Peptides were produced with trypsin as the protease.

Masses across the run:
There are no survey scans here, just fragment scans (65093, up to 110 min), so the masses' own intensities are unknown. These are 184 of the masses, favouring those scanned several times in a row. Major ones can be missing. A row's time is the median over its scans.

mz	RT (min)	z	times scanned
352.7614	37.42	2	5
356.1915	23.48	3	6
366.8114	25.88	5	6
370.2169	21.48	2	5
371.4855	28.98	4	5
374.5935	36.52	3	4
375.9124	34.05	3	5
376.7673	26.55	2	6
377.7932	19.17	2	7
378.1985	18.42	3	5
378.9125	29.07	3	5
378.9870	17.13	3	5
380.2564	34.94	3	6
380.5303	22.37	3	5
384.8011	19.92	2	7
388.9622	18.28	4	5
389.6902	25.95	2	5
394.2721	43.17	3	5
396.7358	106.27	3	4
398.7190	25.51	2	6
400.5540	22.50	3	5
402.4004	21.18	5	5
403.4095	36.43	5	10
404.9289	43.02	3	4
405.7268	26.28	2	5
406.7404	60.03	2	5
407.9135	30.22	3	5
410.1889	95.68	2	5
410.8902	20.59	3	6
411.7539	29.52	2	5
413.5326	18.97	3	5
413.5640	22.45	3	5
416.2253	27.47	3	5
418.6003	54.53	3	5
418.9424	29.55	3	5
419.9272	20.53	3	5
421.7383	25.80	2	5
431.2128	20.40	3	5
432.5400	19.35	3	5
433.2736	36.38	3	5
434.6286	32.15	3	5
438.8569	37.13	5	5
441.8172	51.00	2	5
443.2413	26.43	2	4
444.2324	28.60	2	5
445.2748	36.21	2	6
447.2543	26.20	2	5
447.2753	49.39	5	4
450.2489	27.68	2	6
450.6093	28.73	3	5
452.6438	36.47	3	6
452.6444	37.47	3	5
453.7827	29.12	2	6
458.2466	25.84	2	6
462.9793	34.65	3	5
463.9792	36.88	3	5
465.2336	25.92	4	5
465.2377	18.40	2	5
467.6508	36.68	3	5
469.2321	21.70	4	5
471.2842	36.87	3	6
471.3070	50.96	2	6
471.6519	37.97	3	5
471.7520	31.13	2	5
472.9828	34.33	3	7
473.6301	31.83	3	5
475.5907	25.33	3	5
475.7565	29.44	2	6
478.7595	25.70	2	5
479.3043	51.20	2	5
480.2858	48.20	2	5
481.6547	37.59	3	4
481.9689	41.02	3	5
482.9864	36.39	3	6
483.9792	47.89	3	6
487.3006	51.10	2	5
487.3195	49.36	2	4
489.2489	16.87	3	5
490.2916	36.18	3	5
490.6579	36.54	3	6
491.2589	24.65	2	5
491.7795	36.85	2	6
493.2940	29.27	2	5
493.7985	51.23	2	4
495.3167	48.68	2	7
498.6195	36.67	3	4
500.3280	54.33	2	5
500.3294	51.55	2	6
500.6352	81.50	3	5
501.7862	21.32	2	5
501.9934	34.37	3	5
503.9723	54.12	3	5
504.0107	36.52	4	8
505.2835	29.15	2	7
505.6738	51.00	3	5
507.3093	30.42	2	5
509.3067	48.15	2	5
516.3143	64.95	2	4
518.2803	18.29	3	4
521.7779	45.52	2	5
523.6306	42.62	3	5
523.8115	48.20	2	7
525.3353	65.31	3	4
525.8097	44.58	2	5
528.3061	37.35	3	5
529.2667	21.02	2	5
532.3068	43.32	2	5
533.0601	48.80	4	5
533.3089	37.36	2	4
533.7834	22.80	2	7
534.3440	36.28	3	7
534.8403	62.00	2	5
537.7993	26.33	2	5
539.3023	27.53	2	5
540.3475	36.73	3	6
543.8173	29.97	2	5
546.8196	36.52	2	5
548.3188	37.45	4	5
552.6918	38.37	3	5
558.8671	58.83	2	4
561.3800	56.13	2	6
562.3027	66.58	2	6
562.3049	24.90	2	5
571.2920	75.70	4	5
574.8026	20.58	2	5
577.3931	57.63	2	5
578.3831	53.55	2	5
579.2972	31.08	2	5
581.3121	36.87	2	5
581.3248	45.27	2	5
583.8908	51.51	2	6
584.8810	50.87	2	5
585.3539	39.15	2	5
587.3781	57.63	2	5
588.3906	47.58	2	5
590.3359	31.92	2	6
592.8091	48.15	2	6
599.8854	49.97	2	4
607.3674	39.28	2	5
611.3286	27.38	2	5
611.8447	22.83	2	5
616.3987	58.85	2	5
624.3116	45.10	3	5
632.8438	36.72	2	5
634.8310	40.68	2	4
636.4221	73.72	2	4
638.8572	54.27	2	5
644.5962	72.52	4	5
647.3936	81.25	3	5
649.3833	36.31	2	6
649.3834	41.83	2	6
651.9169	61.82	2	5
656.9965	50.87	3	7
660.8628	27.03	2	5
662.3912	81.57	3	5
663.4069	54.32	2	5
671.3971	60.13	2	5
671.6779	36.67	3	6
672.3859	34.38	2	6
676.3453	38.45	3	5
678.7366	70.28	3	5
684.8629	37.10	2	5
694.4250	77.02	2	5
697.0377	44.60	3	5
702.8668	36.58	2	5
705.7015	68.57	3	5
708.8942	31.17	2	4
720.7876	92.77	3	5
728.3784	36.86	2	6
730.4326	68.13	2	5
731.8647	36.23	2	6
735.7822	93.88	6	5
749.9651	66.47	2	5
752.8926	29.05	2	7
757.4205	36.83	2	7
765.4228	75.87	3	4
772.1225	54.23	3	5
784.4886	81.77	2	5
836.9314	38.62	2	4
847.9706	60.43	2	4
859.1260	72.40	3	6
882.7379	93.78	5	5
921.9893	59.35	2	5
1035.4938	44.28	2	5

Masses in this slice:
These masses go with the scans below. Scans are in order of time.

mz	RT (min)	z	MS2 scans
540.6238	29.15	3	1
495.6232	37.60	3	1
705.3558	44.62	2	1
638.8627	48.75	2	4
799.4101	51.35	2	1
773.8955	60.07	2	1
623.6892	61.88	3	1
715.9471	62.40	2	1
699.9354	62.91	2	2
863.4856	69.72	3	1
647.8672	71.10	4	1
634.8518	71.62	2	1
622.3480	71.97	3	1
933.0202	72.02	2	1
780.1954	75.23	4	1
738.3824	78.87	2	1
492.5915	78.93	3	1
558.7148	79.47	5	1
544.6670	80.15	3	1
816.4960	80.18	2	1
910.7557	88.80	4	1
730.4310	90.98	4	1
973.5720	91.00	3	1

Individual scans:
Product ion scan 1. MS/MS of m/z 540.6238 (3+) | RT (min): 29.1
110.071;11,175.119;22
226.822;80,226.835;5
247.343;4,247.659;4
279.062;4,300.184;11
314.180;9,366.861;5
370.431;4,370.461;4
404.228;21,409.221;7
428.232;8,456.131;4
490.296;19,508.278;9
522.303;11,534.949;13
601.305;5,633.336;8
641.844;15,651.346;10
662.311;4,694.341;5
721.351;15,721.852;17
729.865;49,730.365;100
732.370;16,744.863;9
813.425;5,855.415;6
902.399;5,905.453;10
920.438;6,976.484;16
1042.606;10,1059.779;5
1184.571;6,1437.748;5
Rank 1: [+304.2071]-NAHADREIAYR (0.99)
Fragment matches:
ion	m/z
y1	175.119
y6++	404.228
b2	490.296
y8-NH3	976.484
b9++	641.844
precursor-NH3+++	534.949
Imm-H	110.071
y4	522.303
y5	651.346
y7-NH3	905.453
b3++	314.180
y5-H2O	633.336
y3	409.221
y10-NH3	1184.571
y10++	601.305
b5	813.425

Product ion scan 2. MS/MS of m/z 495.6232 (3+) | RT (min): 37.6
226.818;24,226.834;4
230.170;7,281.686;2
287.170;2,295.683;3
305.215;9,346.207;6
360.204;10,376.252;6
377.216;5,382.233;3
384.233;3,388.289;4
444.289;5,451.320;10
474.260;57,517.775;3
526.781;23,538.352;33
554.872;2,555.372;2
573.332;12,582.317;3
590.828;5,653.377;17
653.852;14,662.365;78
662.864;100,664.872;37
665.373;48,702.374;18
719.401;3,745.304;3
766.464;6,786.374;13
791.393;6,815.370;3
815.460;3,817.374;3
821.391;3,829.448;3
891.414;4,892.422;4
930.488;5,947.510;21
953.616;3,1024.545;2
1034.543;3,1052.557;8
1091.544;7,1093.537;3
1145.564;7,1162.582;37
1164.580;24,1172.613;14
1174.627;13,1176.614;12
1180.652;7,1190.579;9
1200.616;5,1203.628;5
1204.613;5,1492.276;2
Rank 1: [+304.2071]-REELDSK[+304.2071] (0.99)
Fragment matches:
ion	m/z
b5++	474.260
y2	538.352
b5	947.510
b3-NH3	702.374
y3	653.377
b2-NH3	573.332
b3++	360.204
y1	451.320
cleaved tag	305.215
y4	766.464
b5-NH3	930.488
b6	1034.543
b4-NH3	815.460
b2++	295.683
b6++	517.775
b3	719.401
y6	1024.545
b2-NH3++	287.170

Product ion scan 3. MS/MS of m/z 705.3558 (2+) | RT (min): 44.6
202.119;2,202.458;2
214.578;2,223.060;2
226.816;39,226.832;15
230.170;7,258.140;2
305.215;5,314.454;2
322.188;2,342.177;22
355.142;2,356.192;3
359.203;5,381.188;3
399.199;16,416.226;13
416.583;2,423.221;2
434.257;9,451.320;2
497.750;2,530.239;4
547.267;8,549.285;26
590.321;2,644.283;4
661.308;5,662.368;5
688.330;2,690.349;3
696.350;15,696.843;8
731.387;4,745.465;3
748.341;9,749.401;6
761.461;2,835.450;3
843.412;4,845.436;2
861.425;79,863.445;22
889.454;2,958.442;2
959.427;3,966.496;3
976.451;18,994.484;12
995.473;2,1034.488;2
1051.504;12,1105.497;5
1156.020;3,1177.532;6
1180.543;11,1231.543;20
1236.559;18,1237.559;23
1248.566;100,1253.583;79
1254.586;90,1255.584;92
Rank 1: [+304.2071]-EDLSNMGPSR (0.99)
Fragment matches:
ion	m/z
y8	861.425
b2	549.285
y3-NH3	342.177
b5	863.445
y9	976.451
y4-NH3	399.199
precursor-H2O++	696.350
y4	416.226
b6	994.484
b7	1051.504
y7	748.341
b1	434.257
y5	547.267
precursor-NH3++	696.843
b4	749.401
cleaved tag	305.215
b3	662.368
y3	359.203
y6	661.308
y5-NH3	530.239
b4-H2O	731.387
y8-H2O	843.412
y6-NH3	644.283
y9-NH3	959.427
a5	835.450
b5-H2O	845.436
b7-NH3	1034.488
y9-H2O	958.442

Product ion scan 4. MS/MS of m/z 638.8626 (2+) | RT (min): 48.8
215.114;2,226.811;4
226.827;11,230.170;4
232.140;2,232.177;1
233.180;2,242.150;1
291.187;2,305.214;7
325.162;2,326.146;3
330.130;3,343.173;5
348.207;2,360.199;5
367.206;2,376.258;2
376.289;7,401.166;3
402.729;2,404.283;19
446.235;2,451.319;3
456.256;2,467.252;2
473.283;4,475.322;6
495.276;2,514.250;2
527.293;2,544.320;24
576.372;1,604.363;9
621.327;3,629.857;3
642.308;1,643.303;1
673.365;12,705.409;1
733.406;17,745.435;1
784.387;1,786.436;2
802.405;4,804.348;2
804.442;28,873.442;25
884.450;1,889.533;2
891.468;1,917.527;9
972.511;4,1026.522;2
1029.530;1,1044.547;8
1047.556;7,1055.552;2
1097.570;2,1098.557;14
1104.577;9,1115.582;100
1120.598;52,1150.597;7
Rank 1: [+304.2071]-VAEEALQGR (0.99)
Fragment matches:
ion	m/z
b5	804.442
y8	873.442
y5	544.320
b1	404.283
b4	733.406
y6	673.365
b3	604.363
b6	917.527
a1	376.289
cleaved tag	305.214
b2	475.322
y3-NH3	343.173
y3	360.199
y7	802.405
y4	473.283
precursor-H2O++	629.857
internal AEE	330.130
internal AEEA	401.166
y2	232.140
a6	889.533
y4-NH3	456.256
y2-NH3	215.114
y5-NH3	527.293
b5-H2O	786.436
a4	705.409
a3	576.372

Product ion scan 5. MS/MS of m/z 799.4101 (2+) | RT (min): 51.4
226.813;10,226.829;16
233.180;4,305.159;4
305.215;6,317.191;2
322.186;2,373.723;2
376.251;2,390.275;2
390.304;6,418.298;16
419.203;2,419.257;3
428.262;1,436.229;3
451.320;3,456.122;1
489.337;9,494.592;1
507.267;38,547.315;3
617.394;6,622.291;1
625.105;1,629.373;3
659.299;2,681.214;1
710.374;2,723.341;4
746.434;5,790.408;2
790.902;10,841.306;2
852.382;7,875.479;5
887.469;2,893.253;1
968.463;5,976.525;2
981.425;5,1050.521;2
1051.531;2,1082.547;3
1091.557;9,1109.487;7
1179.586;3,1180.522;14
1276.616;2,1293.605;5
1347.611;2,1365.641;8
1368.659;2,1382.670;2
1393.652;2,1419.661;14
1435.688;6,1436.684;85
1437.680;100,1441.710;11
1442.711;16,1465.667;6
Rank 1: [+304.2071]-LAQEETDANFR (0.99)
Fragment matches:
ion	m/z
y4	507.267
b1	418.298
y10	1180.522
precursor-NH3++	790.902
b2	489.337
b7	1091.557
y9	1109.487
y7	852.382
cleaved tag	305.215
a1	390.304
b3	617.394
b5	875.479
b4	746.434
y8	981.425
y6	723.341
y2-NH3	305.159
y3	436.229
y2	322.186
y3-NH3	419.203
precursor-H2O++	790.408
b6	976.525
y5	622.291
Probably mixed in: [+304.2071]-NQYEEIAQAAR (2+, m/z 798.92): y3 317.191, b2 547.315, y6 629.373, b3 710.374, b5 968.463, y9 1050.521

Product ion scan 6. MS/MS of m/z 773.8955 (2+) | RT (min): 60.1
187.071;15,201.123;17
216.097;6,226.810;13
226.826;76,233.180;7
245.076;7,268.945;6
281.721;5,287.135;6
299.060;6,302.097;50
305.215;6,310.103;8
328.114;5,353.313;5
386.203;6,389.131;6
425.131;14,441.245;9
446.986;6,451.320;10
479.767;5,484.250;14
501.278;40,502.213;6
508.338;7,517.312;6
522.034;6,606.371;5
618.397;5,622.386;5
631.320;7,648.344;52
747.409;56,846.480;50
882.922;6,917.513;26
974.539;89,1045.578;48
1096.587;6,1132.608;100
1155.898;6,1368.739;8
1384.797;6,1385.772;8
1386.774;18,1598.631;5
Rank 1: GEDISAGAVVFPAGTR (0.99)
Fragment matches:
ion	m/z
y12	1132.608
y10	974.539
y7	747.409
y6	648.344
b3	302.097
y8	846.480
y11	1045.578
y5	501.278
y9	917.513
internal IS	201.123
b2	187.071
y5-NH3	484.250
y6-NH3	631.320
internal ED	245.076
internal SAGA	287.135
internal SAG	216.097
b5	502.213

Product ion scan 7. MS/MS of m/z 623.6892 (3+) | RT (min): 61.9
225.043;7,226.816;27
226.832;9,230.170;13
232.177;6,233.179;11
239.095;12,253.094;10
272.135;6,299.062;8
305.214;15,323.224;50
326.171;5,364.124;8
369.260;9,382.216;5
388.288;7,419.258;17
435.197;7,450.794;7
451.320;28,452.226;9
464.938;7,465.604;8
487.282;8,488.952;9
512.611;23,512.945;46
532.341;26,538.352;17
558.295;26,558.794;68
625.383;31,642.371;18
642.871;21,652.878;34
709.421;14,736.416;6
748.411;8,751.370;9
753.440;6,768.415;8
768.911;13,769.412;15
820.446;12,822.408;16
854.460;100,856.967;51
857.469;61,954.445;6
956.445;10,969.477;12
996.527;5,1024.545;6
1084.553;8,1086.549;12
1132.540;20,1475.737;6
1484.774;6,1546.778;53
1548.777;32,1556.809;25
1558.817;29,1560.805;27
Rank 1: [+304.2071]-K[+304.2071]YFAEGIYGGR (0.90)
Fragment matches:
ion	m/z
b6++	652.878
y10	1132.540
y8	822.408
cleaved tag	305.214
b7++	709.421
y9	969.477
b1++	369.260
y7	751.370
y4	452.226
b2++	450.794
y4-NH3	435.197
y3-NH3	272.135

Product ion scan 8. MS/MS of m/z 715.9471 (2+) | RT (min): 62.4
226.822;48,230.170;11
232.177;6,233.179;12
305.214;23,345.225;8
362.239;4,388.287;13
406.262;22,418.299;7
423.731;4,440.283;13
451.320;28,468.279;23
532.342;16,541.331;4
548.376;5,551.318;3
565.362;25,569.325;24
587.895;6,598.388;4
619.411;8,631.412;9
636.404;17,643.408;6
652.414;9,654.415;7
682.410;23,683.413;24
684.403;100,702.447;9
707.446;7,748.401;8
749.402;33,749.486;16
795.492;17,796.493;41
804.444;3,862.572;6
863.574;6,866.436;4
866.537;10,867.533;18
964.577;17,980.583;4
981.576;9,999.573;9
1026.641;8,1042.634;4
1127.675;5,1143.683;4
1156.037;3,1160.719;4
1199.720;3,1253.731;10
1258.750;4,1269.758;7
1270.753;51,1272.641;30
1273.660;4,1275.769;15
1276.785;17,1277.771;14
Rank 1: [+304.2071]-TYILANK[+304.2071] (0.99)
Fragment matches:
ion	m/z
y1	451.320
y2	565.362
b2	569.325
cleaved tag	305.214
b3	682.410
b1	406.262
y3	636.404
b4	795.492
y4	749.486
b5	866.537
a3	654.415
y5 iso1	863.574
y5	862.572
a2	541.331
b6	980.583
b2-H2O	551.318

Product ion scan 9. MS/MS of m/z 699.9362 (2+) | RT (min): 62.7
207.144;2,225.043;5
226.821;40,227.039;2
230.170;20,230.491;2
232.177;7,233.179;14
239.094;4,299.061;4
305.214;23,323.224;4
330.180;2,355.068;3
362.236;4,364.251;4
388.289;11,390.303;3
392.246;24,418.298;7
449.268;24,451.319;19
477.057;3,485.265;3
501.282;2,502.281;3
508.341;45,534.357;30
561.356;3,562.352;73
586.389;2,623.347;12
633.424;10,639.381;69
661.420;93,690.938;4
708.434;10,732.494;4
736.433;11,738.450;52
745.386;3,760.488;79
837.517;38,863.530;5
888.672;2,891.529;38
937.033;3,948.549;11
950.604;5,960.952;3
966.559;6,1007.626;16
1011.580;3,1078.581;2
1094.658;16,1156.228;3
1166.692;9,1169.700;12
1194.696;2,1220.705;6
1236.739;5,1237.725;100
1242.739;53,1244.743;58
Rank 1: [+304.2071]-SGIVVMGK[+304.2071] (0.99)
Fragment matches:
ion	m/z
b4	661.420
b5	760.488
b3	562.352
y3	639.381
y4	738.450
y2	508.341
y5	837.517
b6	891.529
a3	534.357
b2	449.268
b1	392.246
cleaved tag	305.214
y1	451.319
y7	1007.626
b7	948.549
a4	633.424
y6	950.604
a6	863.530
a5	732.494
a1	364.251

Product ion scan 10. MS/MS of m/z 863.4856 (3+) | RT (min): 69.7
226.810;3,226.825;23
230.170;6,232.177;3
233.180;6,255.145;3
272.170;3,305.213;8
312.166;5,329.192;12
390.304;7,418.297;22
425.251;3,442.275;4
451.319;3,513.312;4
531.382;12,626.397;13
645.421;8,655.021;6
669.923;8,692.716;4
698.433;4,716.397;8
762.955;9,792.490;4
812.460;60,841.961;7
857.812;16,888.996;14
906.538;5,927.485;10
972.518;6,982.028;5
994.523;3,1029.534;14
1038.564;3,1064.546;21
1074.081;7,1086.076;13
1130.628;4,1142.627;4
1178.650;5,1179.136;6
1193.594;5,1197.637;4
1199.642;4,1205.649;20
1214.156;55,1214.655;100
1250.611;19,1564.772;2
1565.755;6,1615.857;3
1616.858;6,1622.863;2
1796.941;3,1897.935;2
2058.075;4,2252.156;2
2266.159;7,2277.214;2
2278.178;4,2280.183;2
Rank 1: [+304.2071]-LINFNK[+304.2071]GEHDGELAIGPR (0.99)
Fragment matches:
ion	m/z
y8	812.460
b1	418.297
y10	1064.546
y12	1250.611
precursor-NH3+++	857.812
y16++	1029.534
b10++	888.996
y6	626.397
y17++	1086.076
b2	531.382
y3	329.192
y9	927.485
b8++	762.955
b3	645.421
b6++	669.923
cleaved tag	305.213
b14++	1074.081
a1	390.304
y13++	841.961
y15++	972.518
b5	906.538
y3-NH3	312.166
b12++	982.028
y11	1193.594
b4	792.490
y16	2058.075
y4	442.275
y5	513.312
b15++	1130.628
b7++	698.433
b13++	1038.564
y4-NH3	425.251
y14	1796.941
y2-NH3	255.145
y2	272.170

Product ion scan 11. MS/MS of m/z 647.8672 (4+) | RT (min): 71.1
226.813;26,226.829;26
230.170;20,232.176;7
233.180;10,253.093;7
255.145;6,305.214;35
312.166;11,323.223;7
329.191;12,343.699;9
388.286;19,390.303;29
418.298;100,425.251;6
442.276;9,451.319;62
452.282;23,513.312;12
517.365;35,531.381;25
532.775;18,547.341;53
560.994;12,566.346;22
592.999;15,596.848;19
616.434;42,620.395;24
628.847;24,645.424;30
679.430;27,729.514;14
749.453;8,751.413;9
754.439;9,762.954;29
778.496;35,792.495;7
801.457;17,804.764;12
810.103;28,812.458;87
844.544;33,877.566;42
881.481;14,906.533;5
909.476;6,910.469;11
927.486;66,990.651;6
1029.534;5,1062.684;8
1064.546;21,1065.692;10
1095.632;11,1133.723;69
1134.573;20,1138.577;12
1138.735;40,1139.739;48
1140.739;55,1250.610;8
The same neutral mass as scan 10, at another charge. The peaks in common include scan 10's y3, y4, y5, y8, y9, y10, y12 and y16++.
Rank 1: [+304.2071]-LINFNK[+304.2071]GEHDGELAIGPR (0.99)
Fragment matches:
ion	m/z
b1	418.298
y8	812.458
y9	927.486
cleaved tag	305.214
b3	645.424
b8++	762.954
a1	390.303
b2	531.381
y10	1064.546
y10++	532.775
b10+++	592.999
y5	513.312
y3	329.191
y3-NH3	312.166
y4	442.276
b8-NH3++	754.439
y12	1250.610
b4	792.495
y9-H2O	909.476
y4-NH3	425.251
y2-NH3	255.145
b5	906.533
y16++	1029.534

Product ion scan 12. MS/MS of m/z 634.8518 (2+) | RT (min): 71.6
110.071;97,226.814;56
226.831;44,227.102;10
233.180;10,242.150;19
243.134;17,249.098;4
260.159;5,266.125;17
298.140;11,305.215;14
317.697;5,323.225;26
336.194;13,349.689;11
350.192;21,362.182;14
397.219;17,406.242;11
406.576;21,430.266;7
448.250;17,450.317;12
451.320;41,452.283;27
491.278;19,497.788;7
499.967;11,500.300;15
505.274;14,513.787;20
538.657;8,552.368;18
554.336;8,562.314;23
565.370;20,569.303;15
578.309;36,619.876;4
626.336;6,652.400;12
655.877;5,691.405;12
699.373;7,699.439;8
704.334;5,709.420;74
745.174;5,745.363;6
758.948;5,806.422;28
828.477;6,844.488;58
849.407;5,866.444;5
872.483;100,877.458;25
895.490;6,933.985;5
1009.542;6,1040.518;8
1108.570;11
Rank 1: [+304.2071]-FLSGYHQL (0.99)
Fragment matches:
ion	m/z
b5	872.483
Imm-H	110.071
b4	709.420
a5	844.488
b1	452.283
b2	565.370
y2-H2O	242.150
y2-NH3	243.134
y3	397.219
b7++	569.303
cleaved tag	305.215
b6++	505.274
b4-H2O	691.405
b3	652.400
precursor-NH3++	626.336
b6	1009.542
y2	260.159
y6	704.334

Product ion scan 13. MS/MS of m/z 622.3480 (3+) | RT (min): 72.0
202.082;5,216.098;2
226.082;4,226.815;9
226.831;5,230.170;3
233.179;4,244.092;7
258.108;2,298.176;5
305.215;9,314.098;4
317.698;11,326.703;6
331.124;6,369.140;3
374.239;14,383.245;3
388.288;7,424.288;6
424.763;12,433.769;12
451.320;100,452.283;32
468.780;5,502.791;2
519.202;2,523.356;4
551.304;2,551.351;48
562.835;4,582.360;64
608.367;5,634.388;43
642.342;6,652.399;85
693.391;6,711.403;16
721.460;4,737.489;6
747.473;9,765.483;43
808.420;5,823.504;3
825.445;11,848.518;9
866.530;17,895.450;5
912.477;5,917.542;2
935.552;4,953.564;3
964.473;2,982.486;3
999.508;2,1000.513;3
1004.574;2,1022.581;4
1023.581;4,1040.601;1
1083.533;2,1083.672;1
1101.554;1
Rank 1: [+304.2071]-FVTLTSSNEMK[+304.2071] (0.99)
Fragment matches:
ion	m/z
y1	451.320
b3	652.399
y2	582.360
b2	551.351
b3-H2O	634.388
b4	765.483
b1	452.283
b5	866.530
y3	711.403
y4	825.445
b4-H2O	747.473
b5-H2O	848.518
cleaved tag	305.215
internal NE	244.092
y3-H2O	693.391
a4	737.489
a1	424.288
internal SNE	331.124
y4-NH3	808.420
y5-NH3	895.450
internal SN	202.082
y5	912.477
internal NE-H2O	226.082
b7-H2O iso1	1023.581
b6-H2O	935.552
b7-H2O	1022.581
a2	523.356
y6-NH3	982.486
b6	953.564
internal NE-CO	216.098
y6	999.508
y7-NH3	1083.533
b7	1040.601

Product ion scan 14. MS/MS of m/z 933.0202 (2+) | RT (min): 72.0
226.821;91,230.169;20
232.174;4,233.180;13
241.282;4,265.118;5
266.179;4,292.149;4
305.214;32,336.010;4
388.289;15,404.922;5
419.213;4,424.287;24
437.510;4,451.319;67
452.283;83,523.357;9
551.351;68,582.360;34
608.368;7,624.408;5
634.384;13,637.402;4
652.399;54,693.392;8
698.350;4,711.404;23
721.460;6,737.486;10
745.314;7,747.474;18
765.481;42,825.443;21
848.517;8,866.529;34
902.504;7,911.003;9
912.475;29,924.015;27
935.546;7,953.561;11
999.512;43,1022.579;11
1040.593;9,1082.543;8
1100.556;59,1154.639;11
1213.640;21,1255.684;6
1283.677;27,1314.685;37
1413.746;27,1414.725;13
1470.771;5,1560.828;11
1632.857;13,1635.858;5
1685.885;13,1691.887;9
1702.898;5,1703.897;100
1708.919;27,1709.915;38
The same neutral mass as scan 13, in a different charge state and at about the same time. Recurring here: scan 13's b6, b7, y1, y2, y3, y4, y5 and y6.
Rank 1: [+304.2071]-FVTLTSSNEMK[+304.2071] (0.99)
Fragment matches:
ion	m/z
b1	452.283
b2	551.351
y1	451.319
y7	1100.556
b3	652.399
y6	999.512
b4	765.481
y9	1314.685
y2	582.360
b5	866.529
cleaved tag	305.214
y5	912.475
precursor-H2O++	924.015
y10	1413.746
b9	1283.677
a1	424.287
y3	711.404
y8	1213.640
y4	825.443
b4-H2O	747.474
b10	1414.725
b3-H2O	634.384
b6	953.561
b7-H2O	1022.579
b8	1154.639
a4	737.486
a2	523.357
b7	1040.593
y7-H2O	1082.543
b5-H2O	848.517
y3-H2O	693.392
b6-H2O	935.546
a9	1255.684
a3	624.408

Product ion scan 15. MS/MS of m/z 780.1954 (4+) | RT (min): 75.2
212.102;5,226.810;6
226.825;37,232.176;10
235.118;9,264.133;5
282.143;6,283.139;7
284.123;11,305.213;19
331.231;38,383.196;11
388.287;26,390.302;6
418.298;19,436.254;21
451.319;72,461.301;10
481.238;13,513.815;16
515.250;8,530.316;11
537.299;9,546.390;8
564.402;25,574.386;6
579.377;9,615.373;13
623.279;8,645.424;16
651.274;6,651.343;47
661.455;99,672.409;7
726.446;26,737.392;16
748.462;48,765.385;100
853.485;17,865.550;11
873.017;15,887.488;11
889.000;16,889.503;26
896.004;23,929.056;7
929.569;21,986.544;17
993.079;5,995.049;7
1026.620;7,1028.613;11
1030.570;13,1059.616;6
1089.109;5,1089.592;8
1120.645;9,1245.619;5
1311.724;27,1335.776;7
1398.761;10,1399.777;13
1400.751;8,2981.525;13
Rank 1: [+304.2071]-IYTK[+304.2071]DISFEAPNAPHVFQK[+304.2071] (0.90)
Fragment matches:
ion	m/z
y1	451.319
y3	726.446
b10++ iso1	889.503
b1	418.298
cleaved tag	305.213
b9++	853.485
b10++	889.000
b5++	615.373
y6++	530.316
y2	579.377
y6	1059.616
a1	390.302

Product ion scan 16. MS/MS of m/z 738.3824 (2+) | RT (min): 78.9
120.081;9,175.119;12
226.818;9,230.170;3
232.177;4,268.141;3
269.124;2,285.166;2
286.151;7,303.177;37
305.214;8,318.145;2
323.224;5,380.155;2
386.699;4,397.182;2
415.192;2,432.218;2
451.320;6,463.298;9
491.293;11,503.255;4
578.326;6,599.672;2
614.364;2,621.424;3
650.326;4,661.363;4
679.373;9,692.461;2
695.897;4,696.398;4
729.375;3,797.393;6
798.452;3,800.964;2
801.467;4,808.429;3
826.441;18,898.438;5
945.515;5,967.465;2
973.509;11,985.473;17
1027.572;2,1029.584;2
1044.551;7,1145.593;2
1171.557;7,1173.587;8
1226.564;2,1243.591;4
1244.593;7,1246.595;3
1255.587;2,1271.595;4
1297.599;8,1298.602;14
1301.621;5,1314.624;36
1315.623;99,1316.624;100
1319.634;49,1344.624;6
Rank 1: [+304.2071]-WSTFFAEQR (0.99)
Fragment matches:
ion	m/z
y2	303.177
b4	826.441
y8	985.473
y1	175.119
b5	973.509
b1	491.293
b3	679.373
a1	463.298
Imm-F	120.081
b7	1173.587
cleaved tag	305.214
b6	1044.551
y2-NH3	286.151
b2	578.326
y6	797.393
a5	945.515
y7	898.438
y5	650.326
b3-H2O	661.363
y4	503.255
a4	798.452
b4-H2O	808.429
precursor-H2O++	729.375
y3	432.218
a7	1145.593
y3-NH3	415.192
y8-H2O	967.465
y2-H2O	285.166

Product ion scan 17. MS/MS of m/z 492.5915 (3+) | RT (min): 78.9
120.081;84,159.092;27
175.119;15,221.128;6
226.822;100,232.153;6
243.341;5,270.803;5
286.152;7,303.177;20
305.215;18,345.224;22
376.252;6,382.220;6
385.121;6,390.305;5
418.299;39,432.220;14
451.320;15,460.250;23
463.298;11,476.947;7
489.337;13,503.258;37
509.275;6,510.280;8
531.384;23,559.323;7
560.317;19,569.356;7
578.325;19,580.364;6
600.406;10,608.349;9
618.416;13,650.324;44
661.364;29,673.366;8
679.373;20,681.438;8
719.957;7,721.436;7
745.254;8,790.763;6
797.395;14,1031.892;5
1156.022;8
The same neutral mass as scan 16, at another charge and at about the same time. Shared peaks include scan 16's b2, b3, y1, y2, y3, y4, y5 and y6.
Rank 1: [+304.2071]-WSTFFAEQR (0.99)
Fragment matches:
ion	m/z
Imm-F	120.081
y5	650.324
y4	503.258
b3-H2O	661.364
Imm-W	159.092
y2	303.177
b3	679.373
b2	578.325
b2-H2O	560.317
cleaved tag	305.215
y1	175.119
y3	432.220
y6	797.395
a1	463.298
y2-NH3	286.152

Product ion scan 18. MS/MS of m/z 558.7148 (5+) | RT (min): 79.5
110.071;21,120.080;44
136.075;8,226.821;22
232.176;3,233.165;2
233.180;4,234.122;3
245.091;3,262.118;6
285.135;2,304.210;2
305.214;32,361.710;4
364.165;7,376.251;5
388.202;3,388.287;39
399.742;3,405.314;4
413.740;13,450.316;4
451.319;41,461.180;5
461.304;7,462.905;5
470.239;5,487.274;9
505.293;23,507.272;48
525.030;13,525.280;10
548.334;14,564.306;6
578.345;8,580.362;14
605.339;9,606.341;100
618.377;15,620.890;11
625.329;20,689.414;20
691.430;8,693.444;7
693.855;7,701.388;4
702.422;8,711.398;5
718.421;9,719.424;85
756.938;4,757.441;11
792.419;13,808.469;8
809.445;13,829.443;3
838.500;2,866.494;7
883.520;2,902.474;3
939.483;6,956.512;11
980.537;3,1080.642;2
Rank 1: no confident match

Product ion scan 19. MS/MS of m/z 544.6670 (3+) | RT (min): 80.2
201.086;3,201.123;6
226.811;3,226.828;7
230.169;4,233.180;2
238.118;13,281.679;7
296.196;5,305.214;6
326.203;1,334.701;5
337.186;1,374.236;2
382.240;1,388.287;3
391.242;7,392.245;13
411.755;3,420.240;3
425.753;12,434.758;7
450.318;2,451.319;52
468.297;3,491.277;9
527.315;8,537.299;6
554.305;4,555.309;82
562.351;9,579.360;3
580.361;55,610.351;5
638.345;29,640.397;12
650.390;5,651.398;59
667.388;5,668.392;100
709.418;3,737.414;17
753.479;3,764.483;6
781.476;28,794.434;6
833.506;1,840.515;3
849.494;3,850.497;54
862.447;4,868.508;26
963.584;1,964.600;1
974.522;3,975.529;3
Rank 1: [+304.2071]-SYILSLAEK[+304.2071] (0.99)
Fragment matches:
ion	m/z
b3	668.392
b2	555.309
y3	651.398
y2	580.361
b5-H2O	850.497
y1	451.319
b4	781.476
b5	868.508
b1	392.245
a3	640.397
y2-H2O	562.351
a2	527.315
y2-H2O++	281.679
cleaved tag	305.214
y4	764.483
b2-H2O	537.299
internal LS	201.123
internal AE	201.086
a5	840.515
a4	753.479
y3++	326.203
y6	964.600
y5-H2O	833.506
b6-H2O	963.584

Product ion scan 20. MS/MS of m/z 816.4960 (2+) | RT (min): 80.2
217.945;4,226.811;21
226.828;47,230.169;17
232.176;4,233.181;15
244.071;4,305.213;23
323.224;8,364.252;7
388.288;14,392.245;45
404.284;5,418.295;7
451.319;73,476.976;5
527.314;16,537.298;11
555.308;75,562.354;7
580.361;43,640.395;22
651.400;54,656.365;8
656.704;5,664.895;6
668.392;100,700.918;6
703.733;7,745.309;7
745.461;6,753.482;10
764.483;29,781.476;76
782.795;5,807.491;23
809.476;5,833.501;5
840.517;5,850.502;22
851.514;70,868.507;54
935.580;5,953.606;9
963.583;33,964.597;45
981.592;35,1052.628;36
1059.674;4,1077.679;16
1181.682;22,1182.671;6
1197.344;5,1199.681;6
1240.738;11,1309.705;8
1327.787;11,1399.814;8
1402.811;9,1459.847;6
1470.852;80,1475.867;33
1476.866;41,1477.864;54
The same neutral mass as scan 19, in a different charge state and at about the same time. Recurring here: scan 19's b3, b4, b5, y1, y2, y3, y4 and y6.
Rank 1: [+304.2071]-SYILSLAEK[+304.2071] (0.99)
Fragment matches:
ion	m/z
b3	668.392
b4	781.476
b2	555.308
y1	451.319
y5	851.514
y3	651.400
b5	868.507
b1	392.245
y6	964.597
y2	580.361
b7	1052.628
b6	981.592
b6-H2O	963.583
y4	764.483
cleaved tag	305.213
precursor-H2O++	807.491
a3	640.395
b5-H2O	850.502
y7	1077.679
a2	527.314
b2-H2O	537.298
y8	1240.738
a4	753.482
a1	364.252
y2-H2O	562.354
a5	840.517
y5-H2O	833.501
y7-H2O	1059.674

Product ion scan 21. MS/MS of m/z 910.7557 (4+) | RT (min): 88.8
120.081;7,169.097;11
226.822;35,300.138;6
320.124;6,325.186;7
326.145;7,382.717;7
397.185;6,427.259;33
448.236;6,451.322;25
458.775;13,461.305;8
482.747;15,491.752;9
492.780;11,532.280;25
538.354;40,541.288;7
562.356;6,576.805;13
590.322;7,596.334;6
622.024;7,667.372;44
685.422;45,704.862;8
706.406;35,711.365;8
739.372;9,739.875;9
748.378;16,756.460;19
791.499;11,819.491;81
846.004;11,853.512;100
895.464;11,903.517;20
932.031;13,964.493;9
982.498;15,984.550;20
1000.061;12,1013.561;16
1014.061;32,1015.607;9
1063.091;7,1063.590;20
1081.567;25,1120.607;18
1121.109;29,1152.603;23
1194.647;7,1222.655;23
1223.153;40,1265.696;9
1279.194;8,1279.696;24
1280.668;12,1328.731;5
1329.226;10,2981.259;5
Rank 1: [+304.2071]-GVTSGLPVQDK[+304.2071]DGYVDFGLVMPAFSK[+304.2071] (0.99)
Fragment matches:
ion	m/z
y5	853.512
b6	819.491
y3	685.422
y2	538.354
b18++ iso1	1223.153
b5	706.406
y5++	427.259
b14++ iso1	1014.061
b16++ iso1	1121.109
y1	451.322
b18++	1222.655
y6	984.550
b12++	903.517
y4	756.460
b16++	1120.607
b14++	1013.561
b13++	932.031
a6	791.499
y6++	492.780
b11++	846.004
internal PA	169.097
b20++ iso1	1329.226
b8	1015.607
b2	461.305
b19++	1279.194
b15++	1063.091
internal PVQ	325.186
Imm-F	120.081
b3	562.356
internal DFG	320.124
internal MPA	300.138
b20++	1328.731

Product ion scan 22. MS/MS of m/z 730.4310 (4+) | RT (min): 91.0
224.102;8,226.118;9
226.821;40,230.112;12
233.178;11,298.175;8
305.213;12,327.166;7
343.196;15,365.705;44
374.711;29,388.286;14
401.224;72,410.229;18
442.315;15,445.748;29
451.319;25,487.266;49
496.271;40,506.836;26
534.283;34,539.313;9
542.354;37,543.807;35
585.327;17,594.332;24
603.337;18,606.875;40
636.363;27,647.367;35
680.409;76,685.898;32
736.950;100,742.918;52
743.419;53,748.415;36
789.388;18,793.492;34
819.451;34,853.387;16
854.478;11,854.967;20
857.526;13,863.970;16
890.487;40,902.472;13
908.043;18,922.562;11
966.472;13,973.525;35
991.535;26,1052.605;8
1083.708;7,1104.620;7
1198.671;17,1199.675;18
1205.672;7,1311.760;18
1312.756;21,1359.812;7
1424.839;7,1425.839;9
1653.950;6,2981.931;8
Rank 1: [+304.2071]-NDITAATLTQIIFEAEK[+304.2071]K[+304.2071] (0.99)
Fragment matches:
ion	m/z
y7++	736.950
y6++	680.409
y5++	606.875
b6	890.487
y4++	542.354
b4	748.415
b7-H2O	973.525
b3	647.367
y8++	793.492
b5	819.451
b2	534.283
b7	991.535
y3++	506.836
y1	451.319
y10++	908.043
internal LTQ	343.196
y2++	442.315
y9++	857.526
internal TQ	230.112
cleaved tag	305.213
b8	1104.620
y4	1083.708
y6	1359.812
b9	1205.672

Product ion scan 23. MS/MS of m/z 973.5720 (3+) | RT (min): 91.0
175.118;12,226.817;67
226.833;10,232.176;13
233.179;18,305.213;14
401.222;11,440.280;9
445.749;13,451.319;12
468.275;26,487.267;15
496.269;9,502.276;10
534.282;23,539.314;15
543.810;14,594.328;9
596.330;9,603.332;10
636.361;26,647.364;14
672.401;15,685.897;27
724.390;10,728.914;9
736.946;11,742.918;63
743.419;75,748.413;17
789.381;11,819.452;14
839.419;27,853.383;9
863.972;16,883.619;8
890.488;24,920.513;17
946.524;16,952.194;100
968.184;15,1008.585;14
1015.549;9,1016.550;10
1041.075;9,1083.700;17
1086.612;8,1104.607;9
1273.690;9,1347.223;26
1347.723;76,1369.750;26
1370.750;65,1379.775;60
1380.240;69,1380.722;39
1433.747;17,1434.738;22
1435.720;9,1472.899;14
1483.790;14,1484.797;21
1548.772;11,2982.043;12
The same neutral mass as scan 22, at another charge and at about the same time. The peaks in common include scan 22's b3, b4, b5, b6, b8, y1, y4 and y7++.
Rank 1: [+304.2071]-NDITAATLTQIIFEAEK[+304.2071]K[+304.2071] (0.90)
Fragment matches:
ion	m/z
b6	890.488
b2	534.282
y4	1083.700
b4	748.413
cleaved tag	305.213
b3	647.364
y7	1472.899
b5	819.452
y1	451.319
y7++	736.946
b8	1104.607
y2	883.619
b8-H2O	1086.612
Probably mixed in: [+304.2071]-YAGQDK[+304.2071]VNPGSIILSAEM[+15.9949]MLR (3+, m/z 973.20): y1 175.118, b2 539.314, b3 596.330, b4 724.390, b5 839.419, y7 853.383, y13 1433.747

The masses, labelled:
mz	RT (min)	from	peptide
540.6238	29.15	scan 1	[+304.2071]-NAHADREIAYR
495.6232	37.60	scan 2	[+304.2071]-REELDSK[+304.2071]
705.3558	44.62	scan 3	[+304.2071]-EDLSNMGPSR
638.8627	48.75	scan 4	[+304.2071]-VAEEALQGR
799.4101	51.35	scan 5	[+304.2071]-LAQEETDANFR
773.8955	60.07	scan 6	GEDISAGAVVFPAGTR
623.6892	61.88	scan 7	[+304.2071]-K[+304.2071]YFAEGIYGGR
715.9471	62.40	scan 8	[+304.2071]-TYILANK[+304.2071]
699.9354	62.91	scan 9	[+304.2071]-SGIVVMGK[+304.2071]
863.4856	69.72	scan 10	[+304.2071]-LINFNK[+304.2071]GEHDGELAIGPR
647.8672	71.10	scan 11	[+304.2071]-LINFNK[+304.2071]GEHDGELAIGPR
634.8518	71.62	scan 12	[+304.2071]-FLSGYHQL
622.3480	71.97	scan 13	[+304.2071]-FVTLTSSNEMK[+304.2071]
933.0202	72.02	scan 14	[+304.2071]-FVTLTSSNEMK[+304.2071]
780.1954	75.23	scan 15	[+304.2071]-IYTK[+304.2071]DISFEAPNAPHVFQK[+304.2071]
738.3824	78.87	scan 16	[+304.2071]-WSTFFAEQR
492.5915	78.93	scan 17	[+304.2071]-WSTFFAEQR
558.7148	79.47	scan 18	unlabelled
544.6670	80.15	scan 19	[+304.2071]-SYILSLAEK[+304.2071]
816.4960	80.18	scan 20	[+304.2071]-SYILSLAEK[+304.2071]
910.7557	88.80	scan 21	[+304.2071]-GVTSGLPVQDK[+304.2071]DGYVDFGLVMPAFSK[+304.2071]
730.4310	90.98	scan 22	[+304.2071]-NDITAATLTQIIFEAEK[+304.2071]K[+304.2071]
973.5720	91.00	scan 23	[+304.2071]-NDITAATLTQIIFEAEK[+304.2071]K[+304.2071]